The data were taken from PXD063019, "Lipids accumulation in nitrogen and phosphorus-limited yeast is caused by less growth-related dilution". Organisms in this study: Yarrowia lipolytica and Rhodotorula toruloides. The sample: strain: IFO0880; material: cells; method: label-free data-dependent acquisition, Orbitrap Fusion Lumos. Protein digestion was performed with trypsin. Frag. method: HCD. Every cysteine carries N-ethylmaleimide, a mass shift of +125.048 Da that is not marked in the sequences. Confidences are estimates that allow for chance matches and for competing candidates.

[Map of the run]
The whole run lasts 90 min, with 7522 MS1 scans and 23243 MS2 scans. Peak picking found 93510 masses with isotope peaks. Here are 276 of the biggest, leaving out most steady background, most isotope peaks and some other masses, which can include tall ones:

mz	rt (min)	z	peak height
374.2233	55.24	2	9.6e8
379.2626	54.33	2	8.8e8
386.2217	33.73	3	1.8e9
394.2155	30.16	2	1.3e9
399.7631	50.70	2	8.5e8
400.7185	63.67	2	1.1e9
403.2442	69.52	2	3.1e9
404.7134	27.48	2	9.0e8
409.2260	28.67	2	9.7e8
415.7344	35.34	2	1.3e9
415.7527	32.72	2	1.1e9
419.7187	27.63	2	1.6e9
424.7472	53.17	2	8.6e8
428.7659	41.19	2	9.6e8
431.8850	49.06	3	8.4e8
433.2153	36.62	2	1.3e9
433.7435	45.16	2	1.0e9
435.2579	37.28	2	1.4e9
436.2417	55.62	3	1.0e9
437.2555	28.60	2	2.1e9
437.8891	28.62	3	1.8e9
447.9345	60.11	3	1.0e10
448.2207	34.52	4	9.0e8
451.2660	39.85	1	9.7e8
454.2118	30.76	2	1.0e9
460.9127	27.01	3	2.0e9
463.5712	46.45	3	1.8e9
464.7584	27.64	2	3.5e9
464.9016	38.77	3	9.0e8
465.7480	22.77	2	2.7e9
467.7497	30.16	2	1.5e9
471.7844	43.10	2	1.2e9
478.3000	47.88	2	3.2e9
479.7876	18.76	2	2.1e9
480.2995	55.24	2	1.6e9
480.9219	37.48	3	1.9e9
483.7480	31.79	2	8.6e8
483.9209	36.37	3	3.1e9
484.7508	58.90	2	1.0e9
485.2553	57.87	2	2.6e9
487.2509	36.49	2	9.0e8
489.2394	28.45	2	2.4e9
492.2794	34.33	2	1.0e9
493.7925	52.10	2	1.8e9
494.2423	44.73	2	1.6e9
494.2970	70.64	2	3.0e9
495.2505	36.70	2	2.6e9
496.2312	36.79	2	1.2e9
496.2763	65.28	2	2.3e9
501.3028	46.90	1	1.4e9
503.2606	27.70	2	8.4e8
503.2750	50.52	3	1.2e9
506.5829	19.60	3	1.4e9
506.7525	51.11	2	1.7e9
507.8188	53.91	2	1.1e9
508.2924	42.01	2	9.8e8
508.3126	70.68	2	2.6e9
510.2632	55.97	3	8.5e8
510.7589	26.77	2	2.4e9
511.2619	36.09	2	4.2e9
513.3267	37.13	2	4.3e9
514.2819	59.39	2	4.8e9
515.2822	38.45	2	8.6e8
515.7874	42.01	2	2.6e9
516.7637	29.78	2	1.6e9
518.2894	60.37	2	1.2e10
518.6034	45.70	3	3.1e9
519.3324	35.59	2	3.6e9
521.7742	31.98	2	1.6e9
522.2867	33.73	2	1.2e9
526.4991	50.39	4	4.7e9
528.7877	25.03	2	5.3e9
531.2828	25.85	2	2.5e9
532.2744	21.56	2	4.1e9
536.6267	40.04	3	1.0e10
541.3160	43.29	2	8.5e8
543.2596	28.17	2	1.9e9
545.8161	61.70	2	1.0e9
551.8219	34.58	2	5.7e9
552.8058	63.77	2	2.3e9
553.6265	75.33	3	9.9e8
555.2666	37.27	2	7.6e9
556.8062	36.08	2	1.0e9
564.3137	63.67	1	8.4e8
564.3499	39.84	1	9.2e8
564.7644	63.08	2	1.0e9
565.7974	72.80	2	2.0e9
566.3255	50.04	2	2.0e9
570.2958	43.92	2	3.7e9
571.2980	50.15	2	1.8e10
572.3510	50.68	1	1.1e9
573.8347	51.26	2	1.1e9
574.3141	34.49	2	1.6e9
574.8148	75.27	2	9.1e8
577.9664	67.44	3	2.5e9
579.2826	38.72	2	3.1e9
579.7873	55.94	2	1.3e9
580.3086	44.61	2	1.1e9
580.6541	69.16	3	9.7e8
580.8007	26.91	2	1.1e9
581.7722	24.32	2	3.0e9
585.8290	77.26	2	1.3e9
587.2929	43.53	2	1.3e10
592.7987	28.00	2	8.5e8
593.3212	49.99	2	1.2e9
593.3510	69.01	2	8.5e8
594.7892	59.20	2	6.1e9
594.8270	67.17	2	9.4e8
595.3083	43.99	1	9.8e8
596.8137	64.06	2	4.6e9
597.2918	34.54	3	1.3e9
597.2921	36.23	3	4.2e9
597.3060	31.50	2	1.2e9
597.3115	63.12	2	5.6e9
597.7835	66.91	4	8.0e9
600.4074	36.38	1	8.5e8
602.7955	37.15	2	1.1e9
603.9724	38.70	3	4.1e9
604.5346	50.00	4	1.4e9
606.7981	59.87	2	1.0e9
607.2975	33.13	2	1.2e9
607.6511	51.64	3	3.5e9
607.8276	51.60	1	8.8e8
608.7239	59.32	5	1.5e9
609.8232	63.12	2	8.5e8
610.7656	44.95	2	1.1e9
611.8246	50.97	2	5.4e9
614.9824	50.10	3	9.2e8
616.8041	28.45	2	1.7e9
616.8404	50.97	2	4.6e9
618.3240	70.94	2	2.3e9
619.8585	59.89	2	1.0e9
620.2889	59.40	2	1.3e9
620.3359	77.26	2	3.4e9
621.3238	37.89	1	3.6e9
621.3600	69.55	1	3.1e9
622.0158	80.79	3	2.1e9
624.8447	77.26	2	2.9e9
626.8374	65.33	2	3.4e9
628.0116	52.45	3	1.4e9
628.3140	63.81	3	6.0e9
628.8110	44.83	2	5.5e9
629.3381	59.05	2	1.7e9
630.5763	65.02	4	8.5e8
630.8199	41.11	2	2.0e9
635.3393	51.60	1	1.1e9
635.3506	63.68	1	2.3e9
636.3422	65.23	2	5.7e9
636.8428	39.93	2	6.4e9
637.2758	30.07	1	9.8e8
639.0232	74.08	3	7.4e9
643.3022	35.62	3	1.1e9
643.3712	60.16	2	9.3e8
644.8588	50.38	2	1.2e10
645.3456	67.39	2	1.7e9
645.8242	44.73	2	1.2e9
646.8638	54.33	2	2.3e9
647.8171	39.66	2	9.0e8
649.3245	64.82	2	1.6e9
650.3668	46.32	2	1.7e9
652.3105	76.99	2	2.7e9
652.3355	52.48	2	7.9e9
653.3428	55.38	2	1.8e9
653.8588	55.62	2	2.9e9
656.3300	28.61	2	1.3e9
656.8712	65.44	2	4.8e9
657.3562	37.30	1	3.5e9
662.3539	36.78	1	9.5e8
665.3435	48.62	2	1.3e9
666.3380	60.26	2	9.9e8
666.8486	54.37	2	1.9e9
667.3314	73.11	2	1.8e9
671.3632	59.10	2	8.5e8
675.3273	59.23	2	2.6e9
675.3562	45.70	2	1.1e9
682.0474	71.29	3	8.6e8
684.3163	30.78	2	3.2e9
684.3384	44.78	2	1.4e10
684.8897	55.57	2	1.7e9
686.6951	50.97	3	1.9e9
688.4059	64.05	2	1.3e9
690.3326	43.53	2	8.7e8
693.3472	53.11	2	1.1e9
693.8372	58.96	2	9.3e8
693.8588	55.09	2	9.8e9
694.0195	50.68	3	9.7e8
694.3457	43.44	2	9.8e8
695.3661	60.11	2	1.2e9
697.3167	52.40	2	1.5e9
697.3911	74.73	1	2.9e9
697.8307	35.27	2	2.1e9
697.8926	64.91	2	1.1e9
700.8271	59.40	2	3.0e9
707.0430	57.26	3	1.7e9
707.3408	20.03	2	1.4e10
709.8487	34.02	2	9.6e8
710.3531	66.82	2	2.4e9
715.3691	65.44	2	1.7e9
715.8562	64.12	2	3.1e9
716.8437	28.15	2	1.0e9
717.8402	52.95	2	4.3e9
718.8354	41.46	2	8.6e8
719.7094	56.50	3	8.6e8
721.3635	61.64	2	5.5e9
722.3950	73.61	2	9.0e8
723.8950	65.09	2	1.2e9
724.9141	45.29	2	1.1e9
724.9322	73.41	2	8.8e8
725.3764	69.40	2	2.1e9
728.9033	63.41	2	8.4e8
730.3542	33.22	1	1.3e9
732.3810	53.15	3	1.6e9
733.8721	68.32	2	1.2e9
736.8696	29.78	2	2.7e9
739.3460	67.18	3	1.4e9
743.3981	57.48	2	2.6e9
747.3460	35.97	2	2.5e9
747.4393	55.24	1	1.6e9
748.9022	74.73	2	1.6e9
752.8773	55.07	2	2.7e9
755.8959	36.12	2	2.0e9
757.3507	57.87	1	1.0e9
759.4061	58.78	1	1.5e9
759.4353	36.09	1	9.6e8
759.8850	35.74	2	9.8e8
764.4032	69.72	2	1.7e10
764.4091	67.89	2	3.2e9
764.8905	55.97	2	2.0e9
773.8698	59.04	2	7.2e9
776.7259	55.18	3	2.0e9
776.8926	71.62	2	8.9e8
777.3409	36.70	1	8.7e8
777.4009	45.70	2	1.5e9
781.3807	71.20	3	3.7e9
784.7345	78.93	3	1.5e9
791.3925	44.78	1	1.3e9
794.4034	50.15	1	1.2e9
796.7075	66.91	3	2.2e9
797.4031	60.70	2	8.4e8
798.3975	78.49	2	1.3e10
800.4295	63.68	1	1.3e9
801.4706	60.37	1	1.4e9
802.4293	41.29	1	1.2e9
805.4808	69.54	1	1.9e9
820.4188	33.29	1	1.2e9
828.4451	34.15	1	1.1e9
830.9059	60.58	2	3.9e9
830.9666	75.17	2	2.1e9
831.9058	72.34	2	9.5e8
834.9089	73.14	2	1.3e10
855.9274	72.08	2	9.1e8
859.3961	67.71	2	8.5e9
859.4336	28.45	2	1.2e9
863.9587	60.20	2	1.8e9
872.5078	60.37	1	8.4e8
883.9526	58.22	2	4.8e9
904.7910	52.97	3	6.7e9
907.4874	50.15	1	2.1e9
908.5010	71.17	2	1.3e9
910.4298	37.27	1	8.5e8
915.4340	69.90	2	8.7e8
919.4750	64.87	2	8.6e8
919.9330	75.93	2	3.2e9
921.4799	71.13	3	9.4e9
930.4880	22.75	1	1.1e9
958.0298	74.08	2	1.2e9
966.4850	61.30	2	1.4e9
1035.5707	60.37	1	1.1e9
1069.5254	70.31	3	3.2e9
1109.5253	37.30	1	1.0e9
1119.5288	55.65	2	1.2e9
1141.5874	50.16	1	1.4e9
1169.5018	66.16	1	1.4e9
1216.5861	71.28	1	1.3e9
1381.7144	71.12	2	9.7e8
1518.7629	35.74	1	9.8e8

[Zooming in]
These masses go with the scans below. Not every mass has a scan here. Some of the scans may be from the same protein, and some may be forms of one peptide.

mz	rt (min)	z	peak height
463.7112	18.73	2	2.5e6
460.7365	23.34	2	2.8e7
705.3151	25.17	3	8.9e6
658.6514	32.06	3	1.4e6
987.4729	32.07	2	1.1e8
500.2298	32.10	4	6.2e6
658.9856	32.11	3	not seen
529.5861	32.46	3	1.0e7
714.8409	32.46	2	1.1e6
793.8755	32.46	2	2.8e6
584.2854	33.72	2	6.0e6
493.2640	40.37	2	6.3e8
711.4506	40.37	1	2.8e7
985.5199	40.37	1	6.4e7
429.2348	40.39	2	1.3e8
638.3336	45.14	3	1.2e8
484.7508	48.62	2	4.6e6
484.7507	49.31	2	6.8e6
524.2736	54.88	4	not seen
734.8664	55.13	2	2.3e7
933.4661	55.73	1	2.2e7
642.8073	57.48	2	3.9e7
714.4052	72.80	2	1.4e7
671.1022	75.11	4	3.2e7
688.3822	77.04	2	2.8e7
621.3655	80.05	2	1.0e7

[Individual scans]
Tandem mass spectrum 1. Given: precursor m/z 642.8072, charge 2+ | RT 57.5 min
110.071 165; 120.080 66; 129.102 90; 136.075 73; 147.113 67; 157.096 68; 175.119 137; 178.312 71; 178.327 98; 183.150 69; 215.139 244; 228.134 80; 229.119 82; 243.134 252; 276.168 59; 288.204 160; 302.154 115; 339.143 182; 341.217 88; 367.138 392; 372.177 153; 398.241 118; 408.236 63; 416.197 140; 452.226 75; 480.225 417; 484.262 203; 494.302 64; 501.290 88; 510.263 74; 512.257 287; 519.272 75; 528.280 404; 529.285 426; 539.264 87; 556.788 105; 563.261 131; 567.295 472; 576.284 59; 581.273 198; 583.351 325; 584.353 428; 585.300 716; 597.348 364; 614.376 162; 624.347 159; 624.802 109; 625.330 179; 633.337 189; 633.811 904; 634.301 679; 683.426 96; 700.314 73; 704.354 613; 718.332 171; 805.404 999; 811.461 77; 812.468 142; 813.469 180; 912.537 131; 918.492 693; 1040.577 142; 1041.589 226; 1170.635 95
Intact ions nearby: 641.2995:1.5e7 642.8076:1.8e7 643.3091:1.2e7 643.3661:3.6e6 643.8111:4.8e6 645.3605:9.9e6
Labelled peaks: 175.119 = y1+, 276.168 = y2+, 510.263 = y4+, 567.295 = y5+, 704.354 = y6+, 805.404 = y7+, 918.492 = y8+, 528.280 = y9++, 556.788 = y10++, 585.300 = y11++, 367.138 = b4+, 480.225 = b5+, 581.273 = b6+, 718.332 = b7+, 519.272 = y9-H2O++, 576.284 = y11-H2O++, 563.261 = b6-H2O+, 700.314 = b7-H2O+, 339.143 = a4+, 452.226 = a5+, 633.811 = p-H2O++, 634.301 = p-NH3++, 215.139 = LT internal, 110.071 = Imm-H, 136.075 = Imm-Y
Leading candidate: DGGHLTHGAYTR
How sure: very high
Source protein: glycine hydroxymethyltransferase (FGENESH: predicted gene_10.321, A0A0K3CKY5)

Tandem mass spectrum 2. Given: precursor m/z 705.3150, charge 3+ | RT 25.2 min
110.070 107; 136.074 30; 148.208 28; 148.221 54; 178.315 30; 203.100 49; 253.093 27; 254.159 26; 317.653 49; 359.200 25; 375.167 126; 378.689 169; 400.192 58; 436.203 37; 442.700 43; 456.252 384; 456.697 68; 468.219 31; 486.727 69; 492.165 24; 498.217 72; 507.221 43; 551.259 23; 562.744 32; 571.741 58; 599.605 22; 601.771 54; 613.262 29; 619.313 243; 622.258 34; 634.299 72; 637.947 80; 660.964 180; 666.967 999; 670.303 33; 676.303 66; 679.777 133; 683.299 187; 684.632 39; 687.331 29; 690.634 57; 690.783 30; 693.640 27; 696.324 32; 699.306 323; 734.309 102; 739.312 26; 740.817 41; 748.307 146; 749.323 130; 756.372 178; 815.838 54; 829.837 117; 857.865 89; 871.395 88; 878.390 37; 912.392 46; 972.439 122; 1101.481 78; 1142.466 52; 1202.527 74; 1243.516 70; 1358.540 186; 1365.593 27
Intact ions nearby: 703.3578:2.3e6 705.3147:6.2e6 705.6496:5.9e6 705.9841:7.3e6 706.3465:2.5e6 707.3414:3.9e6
Labelled peaks: 203.100 = y2+, 359.200 = y3+, 456.252 = y4+, 619.313 = y5+, 756.372 = y6+, 378.689 = y6++, 871.395 = y7+, 436.203 = y7++, 972.439 = y8+, 486.727 = y8++, 1101.481 = y9+, 1202.527 = y10+, 601.771 = y10++, 1365.593 = y11+, 683.299 = y11++, 740.817 = y12++, 857.865 = y14++, 666.967 = y16+++, 400.192 = b3+, 634.299 = b5+, 317.653 = b5++, 749.323 = b6+, 375.167 = b6++, 912.392 = b7+, 456.697 = b7++, 507.221 = b8++, 1142.466 = b9+, 571.741 = b9++, 1243.516 = b10+, 622.258 = b10++, 1358.540 = b11+, 679.777 = b11++, 748.307 = b12++, 829.837 = b13++, 498.217 = b8-H2O++, 613.262 = b10-H2O++, 699.306 = p-H2O+++, 253.093 = HD internal, 254.159 = RP internal, 110.070 = Imm-H, 136.074 = Imm-Y
Leading candidate: DQRPHDYTETDHYPRPS
How sure: very high
Source protein: Chorismate synthase (FGENESH: predicted gene_5.249, A0A0K3CD71)

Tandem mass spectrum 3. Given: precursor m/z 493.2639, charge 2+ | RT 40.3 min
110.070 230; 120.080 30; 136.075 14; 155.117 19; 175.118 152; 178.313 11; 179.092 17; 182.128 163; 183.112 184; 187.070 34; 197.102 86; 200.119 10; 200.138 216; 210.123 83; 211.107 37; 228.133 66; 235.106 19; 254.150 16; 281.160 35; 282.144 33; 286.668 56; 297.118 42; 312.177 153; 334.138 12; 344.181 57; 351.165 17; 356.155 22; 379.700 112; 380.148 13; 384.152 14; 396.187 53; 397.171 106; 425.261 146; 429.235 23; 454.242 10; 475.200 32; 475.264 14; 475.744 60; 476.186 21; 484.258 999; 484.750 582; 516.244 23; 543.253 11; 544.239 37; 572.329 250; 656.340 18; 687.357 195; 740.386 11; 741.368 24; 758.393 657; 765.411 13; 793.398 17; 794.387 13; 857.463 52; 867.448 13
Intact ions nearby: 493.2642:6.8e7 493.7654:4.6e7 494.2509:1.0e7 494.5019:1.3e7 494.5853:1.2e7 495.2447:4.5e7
Labelled peaks: 175.118 = y1+, 312.177 = y2+, 425.261 = y3+, 572.329 = y4+, 286.668 = y4++, 687.357 = y5+, 344.181 = y5++, 758.393 = y6+, 379.700 = y6++, 857.463 = y7+, 429.235 = y7++, 228.133 = b2+, 740.386 = y6-H2O+, 741.368 = y6-NH3+, 210.123 = b2-H2O+, 211.107 = b2-NH3+, 281.160 = b3-H2O+, 282.144 = b3-NH3+, 396.187 = b4-H2O+, 397.171 = b4-NH3+, 543.253 = b5-H2O+, 544.239 = b5-NH3+, 656.340 = b6-H2O+, 793.398 = b7-H2O+, 794.387 = b7-NH3+, 200.138 = a2+, 484.258 = p-H2O++, 484.750 = p-NH3++, 187.070 = AD internal, 334.138 = ADF internal, 110.070 = Imm-H, 120.080 = Imm-F
Leading candidate: QVADFLHR
How sure: very high
Source protein: glycine hydroxymethyltransferase (FGENESH: predicted gene_10.321, A0A0K3CKY5)

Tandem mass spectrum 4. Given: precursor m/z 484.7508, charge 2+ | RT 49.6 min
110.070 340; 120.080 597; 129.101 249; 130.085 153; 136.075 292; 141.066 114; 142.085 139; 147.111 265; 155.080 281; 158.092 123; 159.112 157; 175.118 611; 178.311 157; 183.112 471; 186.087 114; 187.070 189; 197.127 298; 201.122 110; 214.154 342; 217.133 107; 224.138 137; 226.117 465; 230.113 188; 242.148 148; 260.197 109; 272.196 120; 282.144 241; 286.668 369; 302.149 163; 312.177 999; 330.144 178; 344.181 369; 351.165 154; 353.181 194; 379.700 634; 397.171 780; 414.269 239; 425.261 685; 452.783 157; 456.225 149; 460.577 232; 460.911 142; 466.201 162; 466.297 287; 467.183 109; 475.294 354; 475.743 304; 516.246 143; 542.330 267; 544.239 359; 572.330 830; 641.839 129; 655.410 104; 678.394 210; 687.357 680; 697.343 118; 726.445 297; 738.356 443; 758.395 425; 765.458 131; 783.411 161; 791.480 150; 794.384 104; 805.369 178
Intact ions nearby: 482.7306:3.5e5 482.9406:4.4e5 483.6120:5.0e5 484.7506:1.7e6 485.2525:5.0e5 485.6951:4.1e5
Against scan 3, this peptide measures about 17.03 Da lighter. Shared peaks include that scan's y2+, y3+, y4+, y4++, y5+, y5++, y6+ and y6++.
Labelled peaks: 175.118 = y1+, 312.177 = y2+, 425.261 = y3+, 572.330 = y4+, 286.668 = y4++, 687.357 = y5+, 344.181 = y5++, 758.395 = y6+, 379.700 = y6++, 282.144 = b3+, 397.171 = b4+, 544.239 = b5+, 794.384 = b7+, 158.092 = y1-NH3+, 183.112 = a2+, 516.246 = a5+, 475.743 = p-H2O++, 187.070 = AD internal, 110.070 = Imm-H, 120.080 = Imm-F
Leading candidate: [-17.0265]-QVADFLHR
How sure: very high
Source protein: glycine hydroxymethyltransferase (FGENESH: predicted gene_10.321, A0A0K3CKY5)

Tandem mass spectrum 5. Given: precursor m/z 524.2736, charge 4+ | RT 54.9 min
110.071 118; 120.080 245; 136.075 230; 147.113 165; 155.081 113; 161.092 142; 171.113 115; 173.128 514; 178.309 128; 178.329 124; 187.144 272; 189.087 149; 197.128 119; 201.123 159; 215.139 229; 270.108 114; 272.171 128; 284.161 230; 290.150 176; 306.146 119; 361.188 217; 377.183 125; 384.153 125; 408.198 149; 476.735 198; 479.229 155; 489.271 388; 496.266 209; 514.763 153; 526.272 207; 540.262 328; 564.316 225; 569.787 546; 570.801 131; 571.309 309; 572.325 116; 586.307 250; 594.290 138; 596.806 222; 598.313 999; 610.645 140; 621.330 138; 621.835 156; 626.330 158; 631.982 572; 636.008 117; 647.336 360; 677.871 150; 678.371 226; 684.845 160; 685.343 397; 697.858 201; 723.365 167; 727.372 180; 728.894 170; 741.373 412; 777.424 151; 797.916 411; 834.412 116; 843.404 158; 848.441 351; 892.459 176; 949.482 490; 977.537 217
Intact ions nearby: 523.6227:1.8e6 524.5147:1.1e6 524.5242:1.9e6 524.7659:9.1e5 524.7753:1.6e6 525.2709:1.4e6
Labelled peaks: 272.171 = y2+, 727.372 = y6+, 540.262 = y9++, 596.806 = y10++, 647.336 = y11++, 697.858 = y12++, 741.373 = y13++, 797.916 = y14++, 848.441 = y15++, 598.313 = y16+++, 636.008 = y17+++, 189.087 = b2+, 284.161 = b3-H2O+, 161.092 = a2+, 110.071 = Imm-H, 120.080 = Imm-F
Leading candidate: TSLPTLSTTLSQHGFHNPR
How sure: very high
Source protein: Putative UbiE/COQ5 family methyltransferase (AAT19DRAFT_8873, A0A2T0AIF7)

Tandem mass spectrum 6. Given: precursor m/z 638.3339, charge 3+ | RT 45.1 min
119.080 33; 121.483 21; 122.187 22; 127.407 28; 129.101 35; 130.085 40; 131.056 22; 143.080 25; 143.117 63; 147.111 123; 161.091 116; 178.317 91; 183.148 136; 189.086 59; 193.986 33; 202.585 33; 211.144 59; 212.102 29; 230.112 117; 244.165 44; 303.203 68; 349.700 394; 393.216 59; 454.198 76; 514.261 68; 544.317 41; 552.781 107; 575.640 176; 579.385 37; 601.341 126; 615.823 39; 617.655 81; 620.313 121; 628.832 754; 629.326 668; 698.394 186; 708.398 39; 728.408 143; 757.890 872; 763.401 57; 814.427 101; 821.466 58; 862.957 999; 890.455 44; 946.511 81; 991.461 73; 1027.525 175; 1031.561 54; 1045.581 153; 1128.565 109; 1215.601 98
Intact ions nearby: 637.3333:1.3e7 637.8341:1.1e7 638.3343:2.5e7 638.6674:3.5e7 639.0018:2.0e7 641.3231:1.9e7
Labelled peaks: 544.317 = y6+, 601.341 = y7+, 698.394 = y8+, 349.700 = y8++, 393.216 = y9++, 757.890 = y15++, 814.427 = y16++, 862.957 = y17++, 575.640 = y17+++, 189.086 = b2+, 1128.565 = b10+, 1215.601 = b11+, 161.091 = a2+, 143.080 = AA internal, 183.148 = PI-CO internal, 211.144 = PI internal, 212.102 = PGG internal
Leading candidate: TSPIPRPYSESPGGAALGR
How sure: low
Other candidates: TSPLPRPYSESPGGAALGR [low]
These differ only by I and L, which have the same mass.
Source protein: Serine/threonine-protein phosphatase 2A activator (RHTO0S_01e16930g, A0A061ANB0)

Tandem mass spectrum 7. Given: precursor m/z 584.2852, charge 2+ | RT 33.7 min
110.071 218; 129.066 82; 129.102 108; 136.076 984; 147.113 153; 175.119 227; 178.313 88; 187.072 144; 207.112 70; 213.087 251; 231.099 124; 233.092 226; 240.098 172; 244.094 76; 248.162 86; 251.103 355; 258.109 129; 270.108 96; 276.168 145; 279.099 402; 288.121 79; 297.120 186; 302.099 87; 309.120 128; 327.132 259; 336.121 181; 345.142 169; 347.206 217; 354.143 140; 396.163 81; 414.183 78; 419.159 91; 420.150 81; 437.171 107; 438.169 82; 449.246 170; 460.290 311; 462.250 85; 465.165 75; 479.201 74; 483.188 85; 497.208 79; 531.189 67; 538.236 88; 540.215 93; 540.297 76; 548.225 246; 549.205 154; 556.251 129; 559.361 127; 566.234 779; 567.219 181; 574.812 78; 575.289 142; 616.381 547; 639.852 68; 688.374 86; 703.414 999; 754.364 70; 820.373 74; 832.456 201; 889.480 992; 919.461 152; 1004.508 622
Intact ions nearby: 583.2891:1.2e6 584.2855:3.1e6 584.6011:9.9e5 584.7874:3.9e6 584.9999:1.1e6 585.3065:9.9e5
Labelled peaks: 175.119 = y1+, 276.168 = y2+, 347.206 = y3+, 460.290 = y4+, 559.361 = y5+, 616.381 = y6+, 703.414 = y7+, 832.456 = y8+, 889.480 = y9+, 1004.508 = y10+, 279.099 = b2+, 336.121 = b3+, 465.165 = b4+, 251.103 = a2+, 437.171 = a4+, 575.289 = p-H2O++, 187.072 = GE internal, 302.099 = DGE internal, 136.076 = Imm-Y
Leading candidate: YDGESGVLATR
How sure: very high
Source protein: Chorismate synthase (FGENESH: predicted gene_5.249, A0A0K3CD71)

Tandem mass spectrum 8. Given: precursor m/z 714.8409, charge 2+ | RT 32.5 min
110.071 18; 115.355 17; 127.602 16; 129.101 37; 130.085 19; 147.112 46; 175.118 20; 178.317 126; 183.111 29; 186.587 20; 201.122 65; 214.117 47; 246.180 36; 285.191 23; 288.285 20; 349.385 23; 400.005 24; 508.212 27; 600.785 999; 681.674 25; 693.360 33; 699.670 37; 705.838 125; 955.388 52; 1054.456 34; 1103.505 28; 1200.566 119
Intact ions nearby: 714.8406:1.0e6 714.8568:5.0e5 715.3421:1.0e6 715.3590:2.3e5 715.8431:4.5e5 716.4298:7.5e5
Labelled peaks: 147.112 = y1+, 246.180 = y2+, 693.360 = y6+, 1103.505 = y10+, 1200.566 = y11+, 600.785 = y11++, 129.101 = y1-H2O+, 130.085 = y1-NH3+, 201.122 = a2+, 705.838 = p-H2O++, 508.212 = PGSEH internal, 110.071 = Imm-H
Leading candidate: EVPGSEHNDAFVK
How sure: high
Source protein: Chorismate synthase (FGENESH: predicted gene_5.249, A0A0K3CD71)

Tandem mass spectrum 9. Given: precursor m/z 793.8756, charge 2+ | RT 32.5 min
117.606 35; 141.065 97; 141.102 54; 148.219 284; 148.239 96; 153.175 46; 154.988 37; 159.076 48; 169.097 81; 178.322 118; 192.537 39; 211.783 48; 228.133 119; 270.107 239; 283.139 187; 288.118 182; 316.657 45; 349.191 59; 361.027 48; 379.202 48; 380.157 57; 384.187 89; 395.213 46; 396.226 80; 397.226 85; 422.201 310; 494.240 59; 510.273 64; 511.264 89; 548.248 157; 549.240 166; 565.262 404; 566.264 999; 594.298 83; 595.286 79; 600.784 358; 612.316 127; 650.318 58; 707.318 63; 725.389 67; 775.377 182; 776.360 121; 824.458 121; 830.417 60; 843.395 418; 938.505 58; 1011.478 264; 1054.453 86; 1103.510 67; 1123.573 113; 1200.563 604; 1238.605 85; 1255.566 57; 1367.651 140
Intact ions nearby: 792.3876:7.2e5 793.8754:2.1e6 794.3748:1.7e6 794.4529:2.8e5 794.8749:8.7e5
Compared with scan 8, the neutral mass is about 158.07 Da heavier. The two peak together, so the shorter may have broken off the longer in the ion source. The peaks in common include that scan's y10+, y11+ and y11++.
Labelled peaks: 830.417 = y7+, 1103.510 = y10+, 1200.563 = y11+, 600.784 = y11++, 650.318 = y12++, 159.076 = b2+, 288.118 = b3+, 141.065 = b2-H2O+, 270.107 = b3-H2O+
Leading candidate: GTEVPGSEHNDAFVK
How sure: high
Source protein: Chorismate synthase (FGENESH: predicted gene_5.249, A0A0K3CD71)

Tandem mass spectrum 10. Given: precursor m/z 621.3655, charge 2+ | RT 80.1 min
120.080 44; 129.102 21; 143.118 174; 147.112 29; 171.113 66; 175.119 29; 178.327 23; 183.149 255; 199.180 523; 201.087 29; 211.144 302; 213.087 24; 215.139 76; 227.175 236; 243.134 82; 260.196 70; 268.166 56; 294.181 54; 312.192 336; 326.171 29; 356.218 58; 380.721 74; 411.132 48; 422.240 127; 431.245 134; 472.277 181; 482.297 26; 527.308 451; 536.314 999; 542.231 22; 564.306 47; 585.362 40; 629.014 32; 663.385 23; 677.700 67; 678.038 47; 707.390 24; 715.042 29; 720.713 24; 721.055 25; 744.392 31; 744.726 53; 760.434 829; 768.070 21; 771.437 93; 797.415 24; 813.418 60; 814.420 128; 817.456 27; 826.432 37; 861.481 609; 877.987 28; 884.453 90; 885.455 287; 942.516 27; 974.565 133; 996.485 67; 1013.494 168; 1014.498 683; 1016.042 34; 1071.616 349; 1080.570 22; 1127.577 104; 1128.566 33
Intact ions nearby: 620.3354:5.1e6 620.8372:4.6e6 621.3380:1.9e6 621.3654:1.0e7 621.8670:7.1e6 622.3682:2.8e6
Labelled peaks: 175.119 = y1+, 663.385 = y5+, 760.434 = y6+, 380.721 = y6++, 861.481 = y7+, 431.245 = y7++, 974.565 = y8+, 1071.616 = y9+, 536.314 = y9++, 171.113 = b2+, 268.166 = b3+, 482.297 = b5+, 422.240 = y7-H2O++, 527.308 = y9-H2O++, 143.118 = a2+, 183.149 = PL-CO internal, 211.144 = PL internal, 215.139 = LT internal, 294.181 = PLT-H2O internal, 312.192 = PLT internal, 326.171 = PVE internal, 120.080 = Imm-F
Leading candidate: AVPLTPVEFLR
How sure: very high
Source protein: Putative DNA 3'-phosphatase Tpp1 (FGENESH: predicted gene_8.69, A0A0K3CHG3)
Probable second peptide in the scan: LLEACLPDLK, charge 2, m/z 620.34; its peaks: 147.112 = y1+, 227.175 = b2+, 260.196 = y2+, 356.218 = b3+, 472.277 = y4+, 585.362 = y5+, 813.418 = y6+, 884.453 = y7+, 1013.494 = y8+

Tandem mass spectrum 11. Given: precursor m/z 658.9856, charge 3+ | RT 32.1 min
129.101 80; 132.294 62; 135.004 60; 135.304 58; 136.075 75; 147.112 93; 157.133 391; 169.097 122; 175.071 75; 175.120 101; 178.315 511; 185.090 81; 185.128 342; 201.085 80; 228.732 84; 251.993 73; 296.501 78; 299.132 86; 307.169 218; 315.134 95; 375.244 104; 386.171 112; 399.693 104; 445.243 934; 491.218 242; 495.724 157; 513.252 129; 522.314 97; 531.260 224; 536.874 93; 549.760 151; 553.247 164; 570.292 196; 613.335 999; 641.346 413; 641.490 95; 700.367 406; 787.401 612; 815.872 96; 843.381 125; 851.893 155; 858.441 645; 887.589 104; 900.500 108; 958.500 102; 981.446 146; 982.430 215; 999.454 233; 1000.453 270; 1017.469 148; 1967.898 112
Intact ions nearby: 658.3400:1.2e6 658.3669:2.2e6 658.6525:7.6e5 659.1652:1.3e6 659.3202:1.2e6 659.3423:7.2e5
Labelled peaks: 147.112 = y1+, 445.243 = y4+, 613.335 = y6+, 307.169 = y6++, 700.367 = y7+, 787.401 = y8+, 858.441 = y9+, 185.128 = b2+, 570.292 = b6+, 843.381 = b9+, 1017.469 = b11+, 129.101 = y1-H2O+, 999.454 = b11-H2O+, 157.133 = a2+, 169.097 = PA internal, 175.071 = SS internal, 315.134 = AEN internal, 386.171 = AENA internal, 1000.453 = b11-H2O+ iso1
Leading candidate: ALAENAADSSSVASSPAPSNK picked at isotope +1
How sure: very high
Source protein: Ubinuclein middle domain-containing protein (FGENESH: predicted gene_1.498, A0A0K3C7K4)

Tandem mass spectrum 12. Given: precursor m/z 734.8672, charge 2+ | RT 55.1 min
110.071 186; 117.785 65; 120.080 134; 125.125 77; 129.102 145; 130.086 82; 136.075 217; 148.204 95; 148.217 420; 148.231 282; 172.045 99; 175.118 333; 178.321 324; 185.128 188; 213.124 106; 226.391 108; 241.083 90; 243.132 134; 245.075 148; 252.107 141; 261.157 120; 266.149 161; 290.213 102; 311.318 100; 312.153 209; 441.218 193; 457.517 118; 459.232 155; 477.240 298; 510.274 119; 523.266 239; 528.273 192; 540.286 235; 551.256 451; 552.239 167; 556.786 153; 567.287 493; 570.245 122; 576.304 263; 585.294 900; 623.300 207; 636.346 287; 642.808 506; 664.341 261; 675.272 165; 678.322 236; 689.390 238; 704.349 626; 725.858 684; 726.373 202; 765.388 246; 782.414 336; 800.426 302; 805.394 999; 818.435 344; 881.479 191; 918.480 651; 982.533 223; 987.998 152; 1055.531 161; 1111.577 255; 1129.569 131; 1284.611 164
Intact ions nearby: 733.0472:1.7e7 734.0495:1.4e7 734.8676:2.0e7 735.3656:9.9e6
Relative to scan 1, the neutral mass is about 184.12 Da heavier. The peaks in common include scan 1's y4+, y5+, y6+, y7+, y8+, y9++, y10++ and y11++. Shifted by that mass: that scan's b4+ to 551.256 (b6+ here), b5+ to 664.341 (b7+ here), b6+ to 765.388 (b8+ here).
Labelled peaks: 175.118 = y1+, 510.274 = y4+, 567.287 = y5+, 704.349 = y6+, 805.394 = y7+, 918.480 = y8+, 1055.531 = y9+, 528.273 = y9++, 556.786 = y10++, 585.294 = y11++, 1284.611 = y12+, 642.808 = y12++, 678.322 = y13++, 185.128 = b2+, 551.256 = b6+, 664.341 = b7+, 765.388 = b8+, 636.346 = a7+, 725.858 = p-H2O++, 252.107 = GGH internal, 110.071 = Imm-H, 136.075 = Imm-Y
Leading candidate: LADGGHLTHGAYTR
How sure: very high
Source protein: glycine hydroxymethyltransferase (FGENESH: predicted gene_10.321, A0A0K3CKY5)

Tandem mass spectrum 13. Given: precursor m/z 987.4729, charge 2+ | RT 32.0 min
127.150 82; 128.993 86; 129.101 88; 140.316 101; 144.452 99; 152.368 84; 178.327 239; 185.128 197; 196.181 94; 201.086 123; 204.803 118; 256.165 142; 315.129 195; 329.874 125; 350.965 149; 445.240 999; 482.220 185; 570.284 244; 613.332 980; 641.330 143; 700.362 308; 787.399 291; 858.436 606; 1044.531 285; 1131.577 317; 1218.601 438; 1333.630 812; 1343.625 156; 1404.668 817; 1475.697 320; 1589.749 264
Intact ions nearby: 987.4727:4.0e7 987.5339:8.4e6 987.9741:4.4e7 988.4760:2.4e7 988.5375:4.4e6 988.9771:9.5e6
Labelled peaks: 445.240 = y4+, 613.332 = y6+, 700.362 = y7+, 787.399 = y8+, 858.436 = y9+, 1044.531 = y11+, 1131.577 = y12+, 1218.601 = y13+, 1333.630 = y14+, 1404.668 = y15+, 1475.697 = y16+, 1589.749 = y17+, 185.128 = b2+, 256.165 = b3+, 570.284 = b6+, 641.330 = b7+, 129.101 = y1-H2O+, 482.220 = b5-NH3+, 1343.625 = b15-H2O+, 201.086 = AE internal, 315.129 = AEN internal
Leading candidate: ALAENAADSSSVASSPAPSNK
How sure: very high
Source protein: Ubinuclein middle domain-containing protein (FGENESH: predicted gene_1.498, A0A0K3C7K4)

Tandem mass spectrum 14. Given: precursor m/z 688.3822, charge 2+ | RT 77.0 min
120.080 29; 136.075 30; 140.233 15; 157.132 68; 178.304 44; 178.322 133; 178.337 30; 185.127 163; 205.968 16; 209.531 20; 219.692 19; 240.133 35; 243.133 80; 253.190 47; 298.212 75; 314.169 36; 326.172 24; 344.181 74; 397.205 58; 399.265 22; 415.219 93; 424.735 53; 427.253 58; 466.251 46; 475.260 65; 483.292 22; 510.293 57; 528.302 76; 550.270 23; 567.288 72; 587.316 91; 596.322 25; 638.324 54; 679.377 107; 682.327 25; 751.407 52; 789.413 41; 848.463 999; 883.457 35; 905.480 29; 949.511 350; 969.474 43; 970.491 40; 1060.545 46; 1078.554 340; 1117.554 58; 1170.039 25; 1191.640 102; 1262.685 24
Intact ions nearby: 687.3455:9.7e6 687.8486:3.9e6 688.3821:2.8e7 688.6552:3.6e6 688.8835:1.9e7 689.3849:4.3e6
Labelled peaks: 567.288 = y5+, 638.324 = y6+, 751.407 = y7+, 848.463 = y8+, 424.735 = y8++, 949.511 = y9+, 475.260 = y9++, 1078.554 = y10+, 1191.640 = y11+, 596.322 = y11++, 1262.685 = y12+, 185.127 = b2+, 298.212 = b3+, 427.253 = b4+, 528.302 = b5+, 466.251 = y9-H2O++, 1060.545 = y10-H2O+, 587.316 = y11-H2O++, 510.293 = b5-H2O+, 157.132 = a2+, 679.377 = p-H2O++, 243.133 = IE internal, 314.169 = AIE internal, 326.172 = IET-H2O internal, 344.181 = IET internal, 415.219 = AIET internal, 120.080 = Imm-F
Leading candidate: LAIETPLASAFSR
How sure: very high
Source protein: Putative DNA 3'-phosphatase Tpp1 (FGENESH: predicted gene_8.69, A0A0K3CHG3)

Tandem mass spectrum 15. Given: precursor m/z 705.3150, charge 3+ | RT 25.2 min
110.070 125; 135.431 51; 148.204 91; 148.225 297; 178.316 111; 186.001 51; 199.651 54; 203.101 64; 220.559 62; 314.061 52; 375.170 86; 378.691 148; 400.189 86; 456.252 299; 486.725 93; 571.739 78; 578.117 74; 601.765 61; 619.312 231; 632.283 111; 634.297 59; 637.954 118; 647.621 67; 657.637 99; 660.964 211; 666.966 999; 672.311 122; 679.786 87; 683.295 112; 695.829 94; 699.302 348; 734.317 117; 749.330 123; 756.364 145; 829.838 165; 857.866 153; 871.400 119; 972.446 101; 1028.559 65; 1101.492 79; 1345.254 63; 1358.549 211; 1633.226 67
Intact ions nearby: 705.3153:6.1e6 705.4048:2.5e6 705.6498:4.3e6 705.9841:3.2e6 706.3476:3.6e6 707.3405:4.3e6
The same precursor as scan 2 and at about the same time. Recurring here: that scan's y7+, y8+, y8++, y9+, y10++, y11++, y14++ and y16+++.
Labelled peaks: 203.101 = y2+, 456.252 = y4+, 619.312 = y5+, 756.364 = y6+, 378.691 = y6++, 871.400 = y7+, 972.446 = y8+, 486.725 = y8++, 1101.492 = y9+, 601.765 = y10++, 683.295 = y11++, 857.866 = y14++, 666.966 = y16+++, 400.189 = b3+, 634.297 = b5+, 749.330 = b6+, 375.170 = b6++, 571.739 = b9++, 1358.549 = b11+, 679.786 = b11++, 829.838 = b13++, 699.302 = p-H2O+++, 110.070 = Imm-H
Leading candidate: DQRPHDYTETDHYPRPS
How sure: very high
Source protein: Chorismate synthase (FGENESH: predicted gene_5.249, A0A0K3CD71)

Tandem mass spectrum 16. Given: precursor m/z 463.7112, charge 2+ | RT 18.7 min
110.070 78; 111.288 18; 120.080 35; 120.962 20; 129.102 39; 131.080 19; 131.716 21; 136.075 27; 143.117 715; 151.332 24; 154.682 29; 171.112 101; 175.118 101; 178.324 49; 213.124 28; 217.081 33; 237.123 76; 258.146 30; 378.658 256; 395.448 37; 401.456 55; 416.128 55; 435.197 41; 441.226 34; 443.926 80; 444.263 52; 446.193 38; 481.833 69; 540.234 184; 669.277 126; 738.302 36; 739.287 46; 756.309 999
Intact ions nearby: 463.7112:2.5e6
Labelled peaks: 175.118 = y1+, 540.234 = y3+, 669.277 = y4+, 756.309 = y5+, 378.658 = y5++, 435.197 = y6++, 171.112 = b2+, 258.146 = b3+, 738.302 = y5-H2O+, 739.287 = y5-NH3+, 143.117 = a2+, 217.081 = SE internal, 110.070 = Imm-H
Leading candidate: GISECHR
How sure: very high
Source protein: Putative UbiE/COQ5 family methyltransferase (AAT19DRAFT_8873, A0A2T0AIF7)

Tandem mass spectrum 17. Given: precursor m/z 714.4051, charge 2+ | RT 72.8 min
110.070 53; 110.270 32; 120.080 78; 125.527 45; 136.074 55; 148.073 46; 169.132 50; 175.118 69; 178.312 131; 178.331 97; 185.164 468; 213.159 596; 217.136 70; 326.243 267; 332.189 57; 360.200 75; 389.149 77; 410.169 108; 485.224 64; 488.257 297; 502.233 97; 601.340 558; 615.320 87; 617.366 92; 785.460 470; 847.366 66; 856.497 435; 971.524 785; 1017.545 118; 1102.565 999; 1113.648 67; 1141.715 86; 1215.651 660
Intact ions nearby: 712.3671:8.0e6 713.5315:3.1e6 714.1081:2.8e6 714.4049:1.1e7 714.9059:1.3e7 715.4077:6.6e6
Labelled peaks: 175.118 = y1+, 360.200 = y3+, 488.257 = y4+, 601.340 = y5+, 785.460 = y7+, 856.497 = y8+, 971.524 = y9+, 1102.565 = y10+, 1215.651 = y11+, 213.159 = b2+, 326.243 = b3+, 185.164 = a2+, 389.149 = MDAA internal
Leading candidate: LVIMDAALIQNAR
How sure: very high
Source protein: Chorismate synthase (FGENESH: predicted gene_5.249, A0A0K3CD71)

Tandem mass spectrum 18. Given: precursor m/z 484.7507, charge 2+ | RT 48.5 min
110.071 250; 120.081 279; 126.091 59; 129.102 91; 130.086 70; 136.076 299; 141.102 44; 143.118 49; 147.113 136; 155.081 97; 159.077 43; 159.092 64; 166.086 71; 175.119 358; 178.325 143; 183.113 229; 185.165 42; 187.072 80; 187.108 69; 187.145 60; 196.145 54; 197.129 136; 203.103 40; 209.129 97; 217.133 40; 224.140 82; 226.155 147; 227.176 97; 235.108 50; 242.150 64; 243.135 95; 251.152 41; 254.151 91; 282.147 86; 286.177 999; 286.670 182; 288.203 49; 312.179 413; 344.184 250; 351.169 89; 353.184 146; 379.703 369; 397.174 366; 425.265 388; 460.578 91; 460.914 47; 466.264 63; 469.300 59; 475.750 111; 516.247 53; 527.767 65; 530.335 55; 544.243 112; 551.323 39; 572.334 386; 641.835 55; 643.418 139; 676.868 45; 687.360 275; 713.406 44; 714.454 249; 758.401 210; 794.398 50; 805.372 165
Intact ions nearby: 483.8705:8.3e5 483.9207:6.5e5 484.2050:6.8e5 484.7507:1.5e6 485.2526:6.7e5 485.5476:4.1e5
The same precursor as scan 4. The peaks in common include scan 4's y2+, y3+, y4+, y4++, y5+, y5++, y6+ and y6++.
Labelled peaks: 175.119 = y1+, 312.179 = y2+, 425.265 = y3+, 572.334 = y4+, 286.670 = y4++, 687.360 = y5+, 344.184 = y5++, 758.401 = y6+, 379.703 = y6++, 282.147 = b3+, 397.174 = b4+, 544.243 = b5+, 183.113 = a2+, 254.151 = a3+, 516.247 = a5+, 475.750 = p-H2O++, 159.077 = AD-CO internal, 187.072 = AD internal, 251.152 = LH internal, 110.071 = Imm-H, 120.081 = Imm-F
Leading candidate: [-17.0265]-QVADFLHR
How sure: very high
Source protein: glycine hydroxymethyltransferase (FGENESH: predicted gene_10.321, A0A0K3CKY5)

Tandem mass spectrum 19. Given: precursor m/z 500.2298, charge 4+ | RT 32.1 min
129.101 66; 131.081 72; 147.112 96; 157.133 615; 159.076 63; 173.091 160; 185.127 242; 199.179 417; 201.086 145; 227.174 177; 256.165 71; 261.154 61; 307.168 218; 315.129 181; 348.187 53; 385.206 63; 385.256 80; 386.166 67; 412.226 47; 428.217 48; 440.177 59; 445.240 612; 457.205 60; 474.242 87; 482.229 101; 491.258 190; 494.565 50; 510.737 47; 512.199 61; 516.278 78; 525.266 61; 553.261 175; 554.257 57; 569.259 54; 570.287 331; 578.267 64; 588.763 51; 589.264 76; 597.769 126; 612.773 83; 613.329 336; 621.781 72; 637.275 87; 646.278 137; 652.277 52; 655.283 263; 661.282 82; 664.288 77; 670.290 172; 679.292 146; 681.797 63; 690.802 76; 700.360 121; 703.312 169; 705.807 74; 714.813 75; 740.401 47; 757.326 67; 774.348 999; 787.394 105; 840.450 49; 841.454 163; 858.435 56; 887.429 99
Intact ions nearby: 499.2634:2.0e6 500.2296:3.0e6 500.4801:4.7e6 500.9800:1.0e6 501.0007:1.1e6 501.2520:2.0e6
Labelled peaks: none made
Leading candidate: none found

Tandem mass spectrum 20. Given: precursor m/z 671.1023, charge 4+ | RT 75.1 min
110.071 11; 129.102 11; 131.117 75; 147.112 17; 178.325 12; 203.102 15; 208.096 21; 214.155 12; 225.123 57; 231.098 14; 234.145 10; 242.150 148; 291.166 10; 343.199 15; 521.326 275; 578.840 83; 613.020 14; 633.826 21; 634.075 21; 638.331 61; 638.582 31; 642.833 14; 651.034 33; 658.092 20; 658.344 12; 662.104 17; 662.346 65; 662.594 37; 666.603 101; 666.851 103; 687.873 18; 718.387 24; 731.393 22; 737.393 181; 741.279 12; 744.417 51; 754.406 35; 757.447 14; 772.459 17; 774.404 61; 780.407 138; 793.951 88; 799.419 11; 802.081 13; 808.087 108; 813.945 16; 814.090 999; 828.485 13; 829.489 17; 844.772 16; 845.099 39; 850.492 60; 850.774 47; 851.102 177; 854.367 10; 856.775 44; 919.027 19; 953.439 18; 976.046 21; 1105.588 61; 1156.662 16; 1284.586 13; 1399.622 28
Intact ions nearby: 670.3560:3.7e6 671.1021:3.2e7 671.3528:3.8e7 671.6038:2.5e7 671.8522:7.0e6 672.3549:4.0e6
Labelled peaks: 147.112 = y1+, 234.145 = y2+, 291.166 = y3+, 772.459 = y8+, 521.326 = y10++, 1156.662 = y11+, 578.840 = y11++, 687.873 = y12++, 744.417 = y13++, 793.951 = y14++, 850.492 = y15++, 919.027 = y16++, 613.020 = y16+++, 976.046 = y17++, 651.034 = y17+++, 718.387 = y19+++, 1105.588 = y20++, 737.393 = y20+++, 780.407 = y21+++, 814.090 = y22+++, 856.775 = y23+++, 642.833 = y23++++, 242.150 = b2+, 343.199 = b3+, 129.102 = y1-H2O+, 225.123 = b2-NH3+, 214.155 = a2+, 666.603 = p-H2O++++, 666.851 = p-NH3++++, 203.102 = TE-CO internal, 231.098 = TE internal, 110.071 = Imm-H
Leading candidate: LQTEGSDNHLVLW[+31.9898]DLRPLGLTGSK
How sure: high
Source protein: glycine hydroxymethyltransferase (FGENESH: predicted gene_10.321, A0A0K3CKY5)

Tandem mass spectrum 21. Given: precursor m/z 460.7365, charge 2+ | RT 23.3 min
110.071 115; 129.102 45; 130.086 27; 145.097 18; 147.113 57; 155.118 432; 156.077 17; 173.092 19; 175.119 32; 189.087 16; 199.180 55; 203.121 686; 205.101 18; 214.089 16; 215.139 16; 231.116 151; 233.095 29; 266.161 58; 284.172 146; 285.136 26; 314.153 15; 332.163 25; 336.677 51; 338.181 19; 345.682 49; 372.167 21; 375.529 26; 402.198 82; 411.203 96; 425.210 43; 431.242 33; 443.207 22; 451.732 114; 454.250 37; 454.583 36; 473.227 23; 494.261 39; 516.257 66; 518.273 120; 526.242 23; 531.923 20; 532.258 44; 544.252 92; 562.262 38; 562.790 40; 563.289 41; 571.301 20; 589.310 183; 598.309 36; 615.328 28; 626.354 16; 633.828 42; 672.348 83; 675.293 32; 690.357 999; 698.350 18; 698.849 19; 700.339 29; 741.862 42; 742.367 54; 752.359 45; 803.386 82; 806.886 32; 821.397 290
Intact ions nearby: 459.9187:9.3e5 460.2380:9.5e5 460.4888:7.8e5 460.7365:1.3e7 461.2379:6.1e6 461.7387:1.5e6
Labelled peaks: 147.113 = y1+, 284.172 = y2+, 431.242 = y3+, 518.273 = y4+, 589.310 = y5+, 690.357 = y6+, 345.682 = y6++, 821.397 = y7+, 411.203 = y7++, 231.116 = b2+, 332.163 = b3+, 129.102 = y1-H2O+, 130.086 = y1-NH3+, 266.161 = y2-H2O+, 571.301 = y5-H2O+, 672.348 = y6-H2O+, 336.677 = y6-H2O++, 803.386 = y7-H2O+, 402.198 = y7-H2O++, 314.153 = b3-H2O+, 203.121 = a2+, 451.732 = p-H2O++, 145.097 = TA-CO internal, 173.092 = TA internal, 205.101 = MT-CO internal, 233.095 = MT internal, 285.136 = FH internal, 372.167 = SFH internal, 443.207 = ASFH internal, 110.071 = Imm-H
Leading candidate: VMTASFHK
How sure: very high
Source protein: histone deacetylase (AAT19DRAFT_13938, A0A2T0AAC2)

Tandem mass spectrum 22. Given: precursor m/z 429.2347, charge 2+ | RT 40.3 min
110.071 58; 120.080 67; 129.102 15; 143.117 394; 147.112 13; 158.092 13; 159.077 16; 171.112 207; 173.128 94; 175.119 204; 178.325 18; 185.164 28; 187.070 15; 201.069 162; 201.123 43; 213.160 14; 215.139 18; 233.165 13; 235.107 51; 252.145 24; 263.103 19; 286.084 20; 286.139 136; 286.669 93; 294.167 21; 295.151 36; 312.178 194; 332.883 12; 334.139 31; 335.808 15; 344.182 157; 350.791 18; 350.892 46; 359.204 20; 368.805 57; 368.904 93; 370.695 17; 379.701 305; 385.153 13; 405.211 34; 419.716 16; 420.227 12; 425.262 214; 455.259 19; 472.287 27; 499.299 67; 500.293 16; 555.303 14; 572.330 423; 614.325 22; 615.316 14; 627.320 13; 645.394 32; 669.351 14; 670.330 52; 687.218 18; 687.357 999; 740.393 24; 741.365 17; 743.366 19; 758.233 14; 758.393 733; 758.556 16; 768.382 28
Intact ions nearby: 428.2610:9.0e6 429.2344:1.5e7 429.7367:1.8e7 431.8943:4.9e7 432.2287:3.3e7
Relative to scan 3, the neutral mass is about 128.06 Da lighter. The two peak together, so the shorter may have broken off the longer in the ion source. Shared peaks include scan 3's y2+, y3+, y4+, y4++, y5+, y5++, y6+ and y6++.
Labelled peaks: 175.119 = y1+, 312.178 = y2+, 425.262 = y3+, 572.330 = y4+, 286.669 = y4++, 687.357 = y5+, 344.182 = y5++, 758.393 = y6+, 379.701 = y6++, 171.112 = b2+, 286.139 = b3+, 158.092 = y1-NH3+, 294.167 = y2-H2O+, 295.151 = y2-NH3+, 555.303 = y4-NH3+, 669.351 = y5-H2O+, 670.330 = y5-NH3+, 741.365 = y6-NH3+, 370.695 = y6-H2O++, 143.117 = a2+, 420.227 = p-H2O++, 159.077 = AD-CO internal, 187.070 = AD internal, 235.107 = DF-CO internal, 263.103 = DF internal, 334.139 = ADF internal, 110.071 = Imm-H, 120.080 = Imm-F
Leading candidate: VADFLHR
How sure: very high
Source protein: glycine hydroxymethyltransferase (FGENESH: predicted gene_10.321, A0A0K3CKY5)

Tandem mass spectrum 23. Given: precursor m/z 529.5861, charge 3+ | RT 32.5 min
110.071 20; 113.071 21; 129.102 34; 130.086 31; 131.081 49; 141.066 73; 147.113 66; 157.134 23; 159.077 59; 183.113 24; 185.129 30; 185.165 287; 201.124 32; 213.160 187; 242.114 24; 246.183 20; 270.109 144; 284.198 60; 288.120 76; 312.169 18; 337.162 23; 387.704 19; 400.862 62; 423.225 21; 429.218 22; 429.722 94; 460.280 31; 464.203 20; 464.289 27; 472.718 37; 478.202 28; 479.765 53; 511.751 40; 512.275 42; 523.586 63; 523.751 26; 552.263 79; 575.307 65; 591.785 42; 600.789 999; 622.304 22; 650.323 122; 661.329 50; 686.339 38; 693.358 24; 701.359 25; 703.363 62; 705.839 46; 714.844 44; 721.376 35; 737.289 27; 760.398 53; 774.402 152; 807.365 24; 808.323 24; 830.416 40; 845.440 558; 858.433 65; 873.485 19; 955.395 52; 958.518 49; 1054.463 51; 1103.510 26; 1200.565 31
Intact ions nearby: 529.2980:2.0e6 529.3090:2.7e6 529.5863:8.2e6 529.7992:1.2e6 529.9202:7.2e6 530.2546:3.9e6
Same neutral mass as scan 9, in a different charge state and at about the same time. The peaks in common include that scan's b2+, b3+, y7+, y10+, y11+, y11++ and y12++.
Labelled peaks: 147.113 = y1+, 246.183 = y2+, 464.289 = y4+, 693.358 = y6+, 830.416 = y7+, 523.751 = y9++, 1103.510 = y10+, 552.263 = y10++, 1200.565 = y11+, 600.789 = y11++, 650.323 = y12++, 714.844 = y13++, 159.077 = b2+, 288.120 = b3+, 129.102 = y1-H2O+, 130.086 = y1-NH3+, 591.785 = y11-H2O++, 705.839 = y13-H2O++, 141.066 = b2-H2O+, 270.109 = b3-H2O+, 131.081 = a2+, 523.586 = p-H2O+++, 242.114 = PGS internal, 110.071 = Imm-H
Leading candidate: GTEVPGSEHNDAFVK
How sure: very high
Source protein: Chorismate synthase (FGENESH: predicted gene_5.249, A0A0K3CD71)

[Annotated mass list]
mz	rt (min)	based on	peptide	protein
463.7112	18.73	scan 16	GISECHR	Putative UbiE/COQ5 family methyltransferase (A0A2T0AIF7)
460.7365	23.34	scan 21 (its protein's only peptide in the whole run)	VMTASFHK	histone deacetylase (A0A2T0AAC2) (rests on one peptide)
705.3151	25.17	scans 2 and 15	DQRPHDYTETDHYPRPS	Chorismate synthase (A0A0K3CD71)
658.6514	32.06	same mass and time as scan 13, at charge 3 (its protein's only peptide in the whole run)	ALAENAADSSSVASSPAPSNK	Ubinuclein middle domain-containing protein (A0A0K3C7K4) (rests on one peptide)
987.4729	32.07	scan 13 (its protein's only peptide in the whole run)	ALAENAADSSSVASSPAPSNK	Ubinuclein middle domain-containing protein (A0A0K3C7K4) (rests on one peptide)
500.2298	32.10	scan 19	unlabelled	-
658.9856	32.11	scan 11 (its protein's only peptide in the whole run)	ALAENAADSSSVASSPAPSNK picked at isotope +1	Ubinuclein middle domain-containing protein (A0A0K3C7K4) (rests on one peptide)
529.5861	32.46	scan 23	GTEVPGSEHNDAFVK	Chorismate synthase (A0A0K3CD71)
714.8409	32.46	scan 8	EVPGSEHNDAFVK	Chorismate synthase (A0A0K3CD71)
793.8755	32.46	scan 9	GTEVPGSEHNDAFVK	Chorismate synthase (A0A0K3CD71)
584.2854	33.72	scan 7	YDGESGVLATR	Chorismate synthase (A0A0K3CD71)
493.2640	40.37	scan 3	QVADFLHR	glycine hydroxymethyltransferase (A0A0K3CKY5)
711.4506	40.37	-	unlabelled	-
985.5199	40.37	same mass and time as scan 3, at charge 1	QVADFLHR	glycine hydroxymethyltransferase (A0A0K3CKY5)
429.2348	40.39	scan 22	VADFLHR	glycine hydroxymethyltransferase (A0A0K3CKY5)
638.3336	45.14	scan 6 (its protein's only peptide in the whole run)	TSPIPRPYSESPGGAALGR (I or L uncertain)	Serine/threonine-protein phosphatase 2A activator (A0A061ANB0) (rests on one peptide)
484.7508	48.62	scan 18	[-17.0265]-QVADFLHR	glycine hydroxymethyltransferase (A0A0K3CKY5)
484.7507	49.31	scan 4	[-17.0265]-QVADFLHR	glycine hydroxymethyltransferase (A0A0K3CKY5)
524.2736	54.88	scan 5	TSLPTLSTTLSQHGFHNPR	Putative UbiE/COQ5 family methyltransferase (A0A2T0AIF7)
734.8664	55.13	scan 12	LADGGHLTHGAYTR	glycine hydroxymethyltransferase (A0A0K3CKY5)
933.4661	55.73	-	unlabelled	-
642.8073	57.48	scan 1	DGGHLTHGAYTR	glycine hydroxymethyltransferase (A0A0K3CKY5)
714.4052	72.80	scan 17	LVIMDAALIQNAR	Chorismate synthase (A0A0K3CD71)
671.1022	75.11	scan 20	LQTEGSDNHLVLW[+31.9898]DLRPLGLTGSK	glycine hydroxymethyltransferase (A0A0K3CKY5)
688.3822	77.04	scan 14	LAIETPLASAFSR	Putative DNA 3'-phosphatase Tpp1 (A0A0K3CHG3)
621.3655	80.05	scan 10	AVPLTPVEFLR	Putative DNA 3'-phosphatase Tpp1 (A0A0K3CHG3)

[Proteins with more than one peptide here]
- Scans 1, 3, 4, 12, 18, 20 and 22: 5 peptides of glycine hydroxymethyltransferase (FGENESH: predicted gene_10.321, A0A0K3CKY5). These scans cover residues 135-148, 330-353 and 401-408 of its 471 residues.
- Scans 2, 7, 8, 9, 15, 17 and 23: 5 peptides of Chorismate synthase (FGENESH: predicted gene_5.249, A0A0K3CD71). These scans cover residues 87-103, 267-281, 328-338 and 359-371 of its 410 residues.
- Scans 5 and 16: 2 peptides of Putative UbiE/COQ5 family methyltransferase (AAT19DRAFT_8873, A0A2T0AIF7). These scans cover residues 163-169 and 209-227 of its 292 residues.
- Scans 10 and 14: 2 peptides of Putative DNA 3'-phosphatase Tpp1 (FGENESH: predicted gene_8.69, A0A0K3CHG3). These scans cover residues 379-391 and 463-473 of its 562 residues.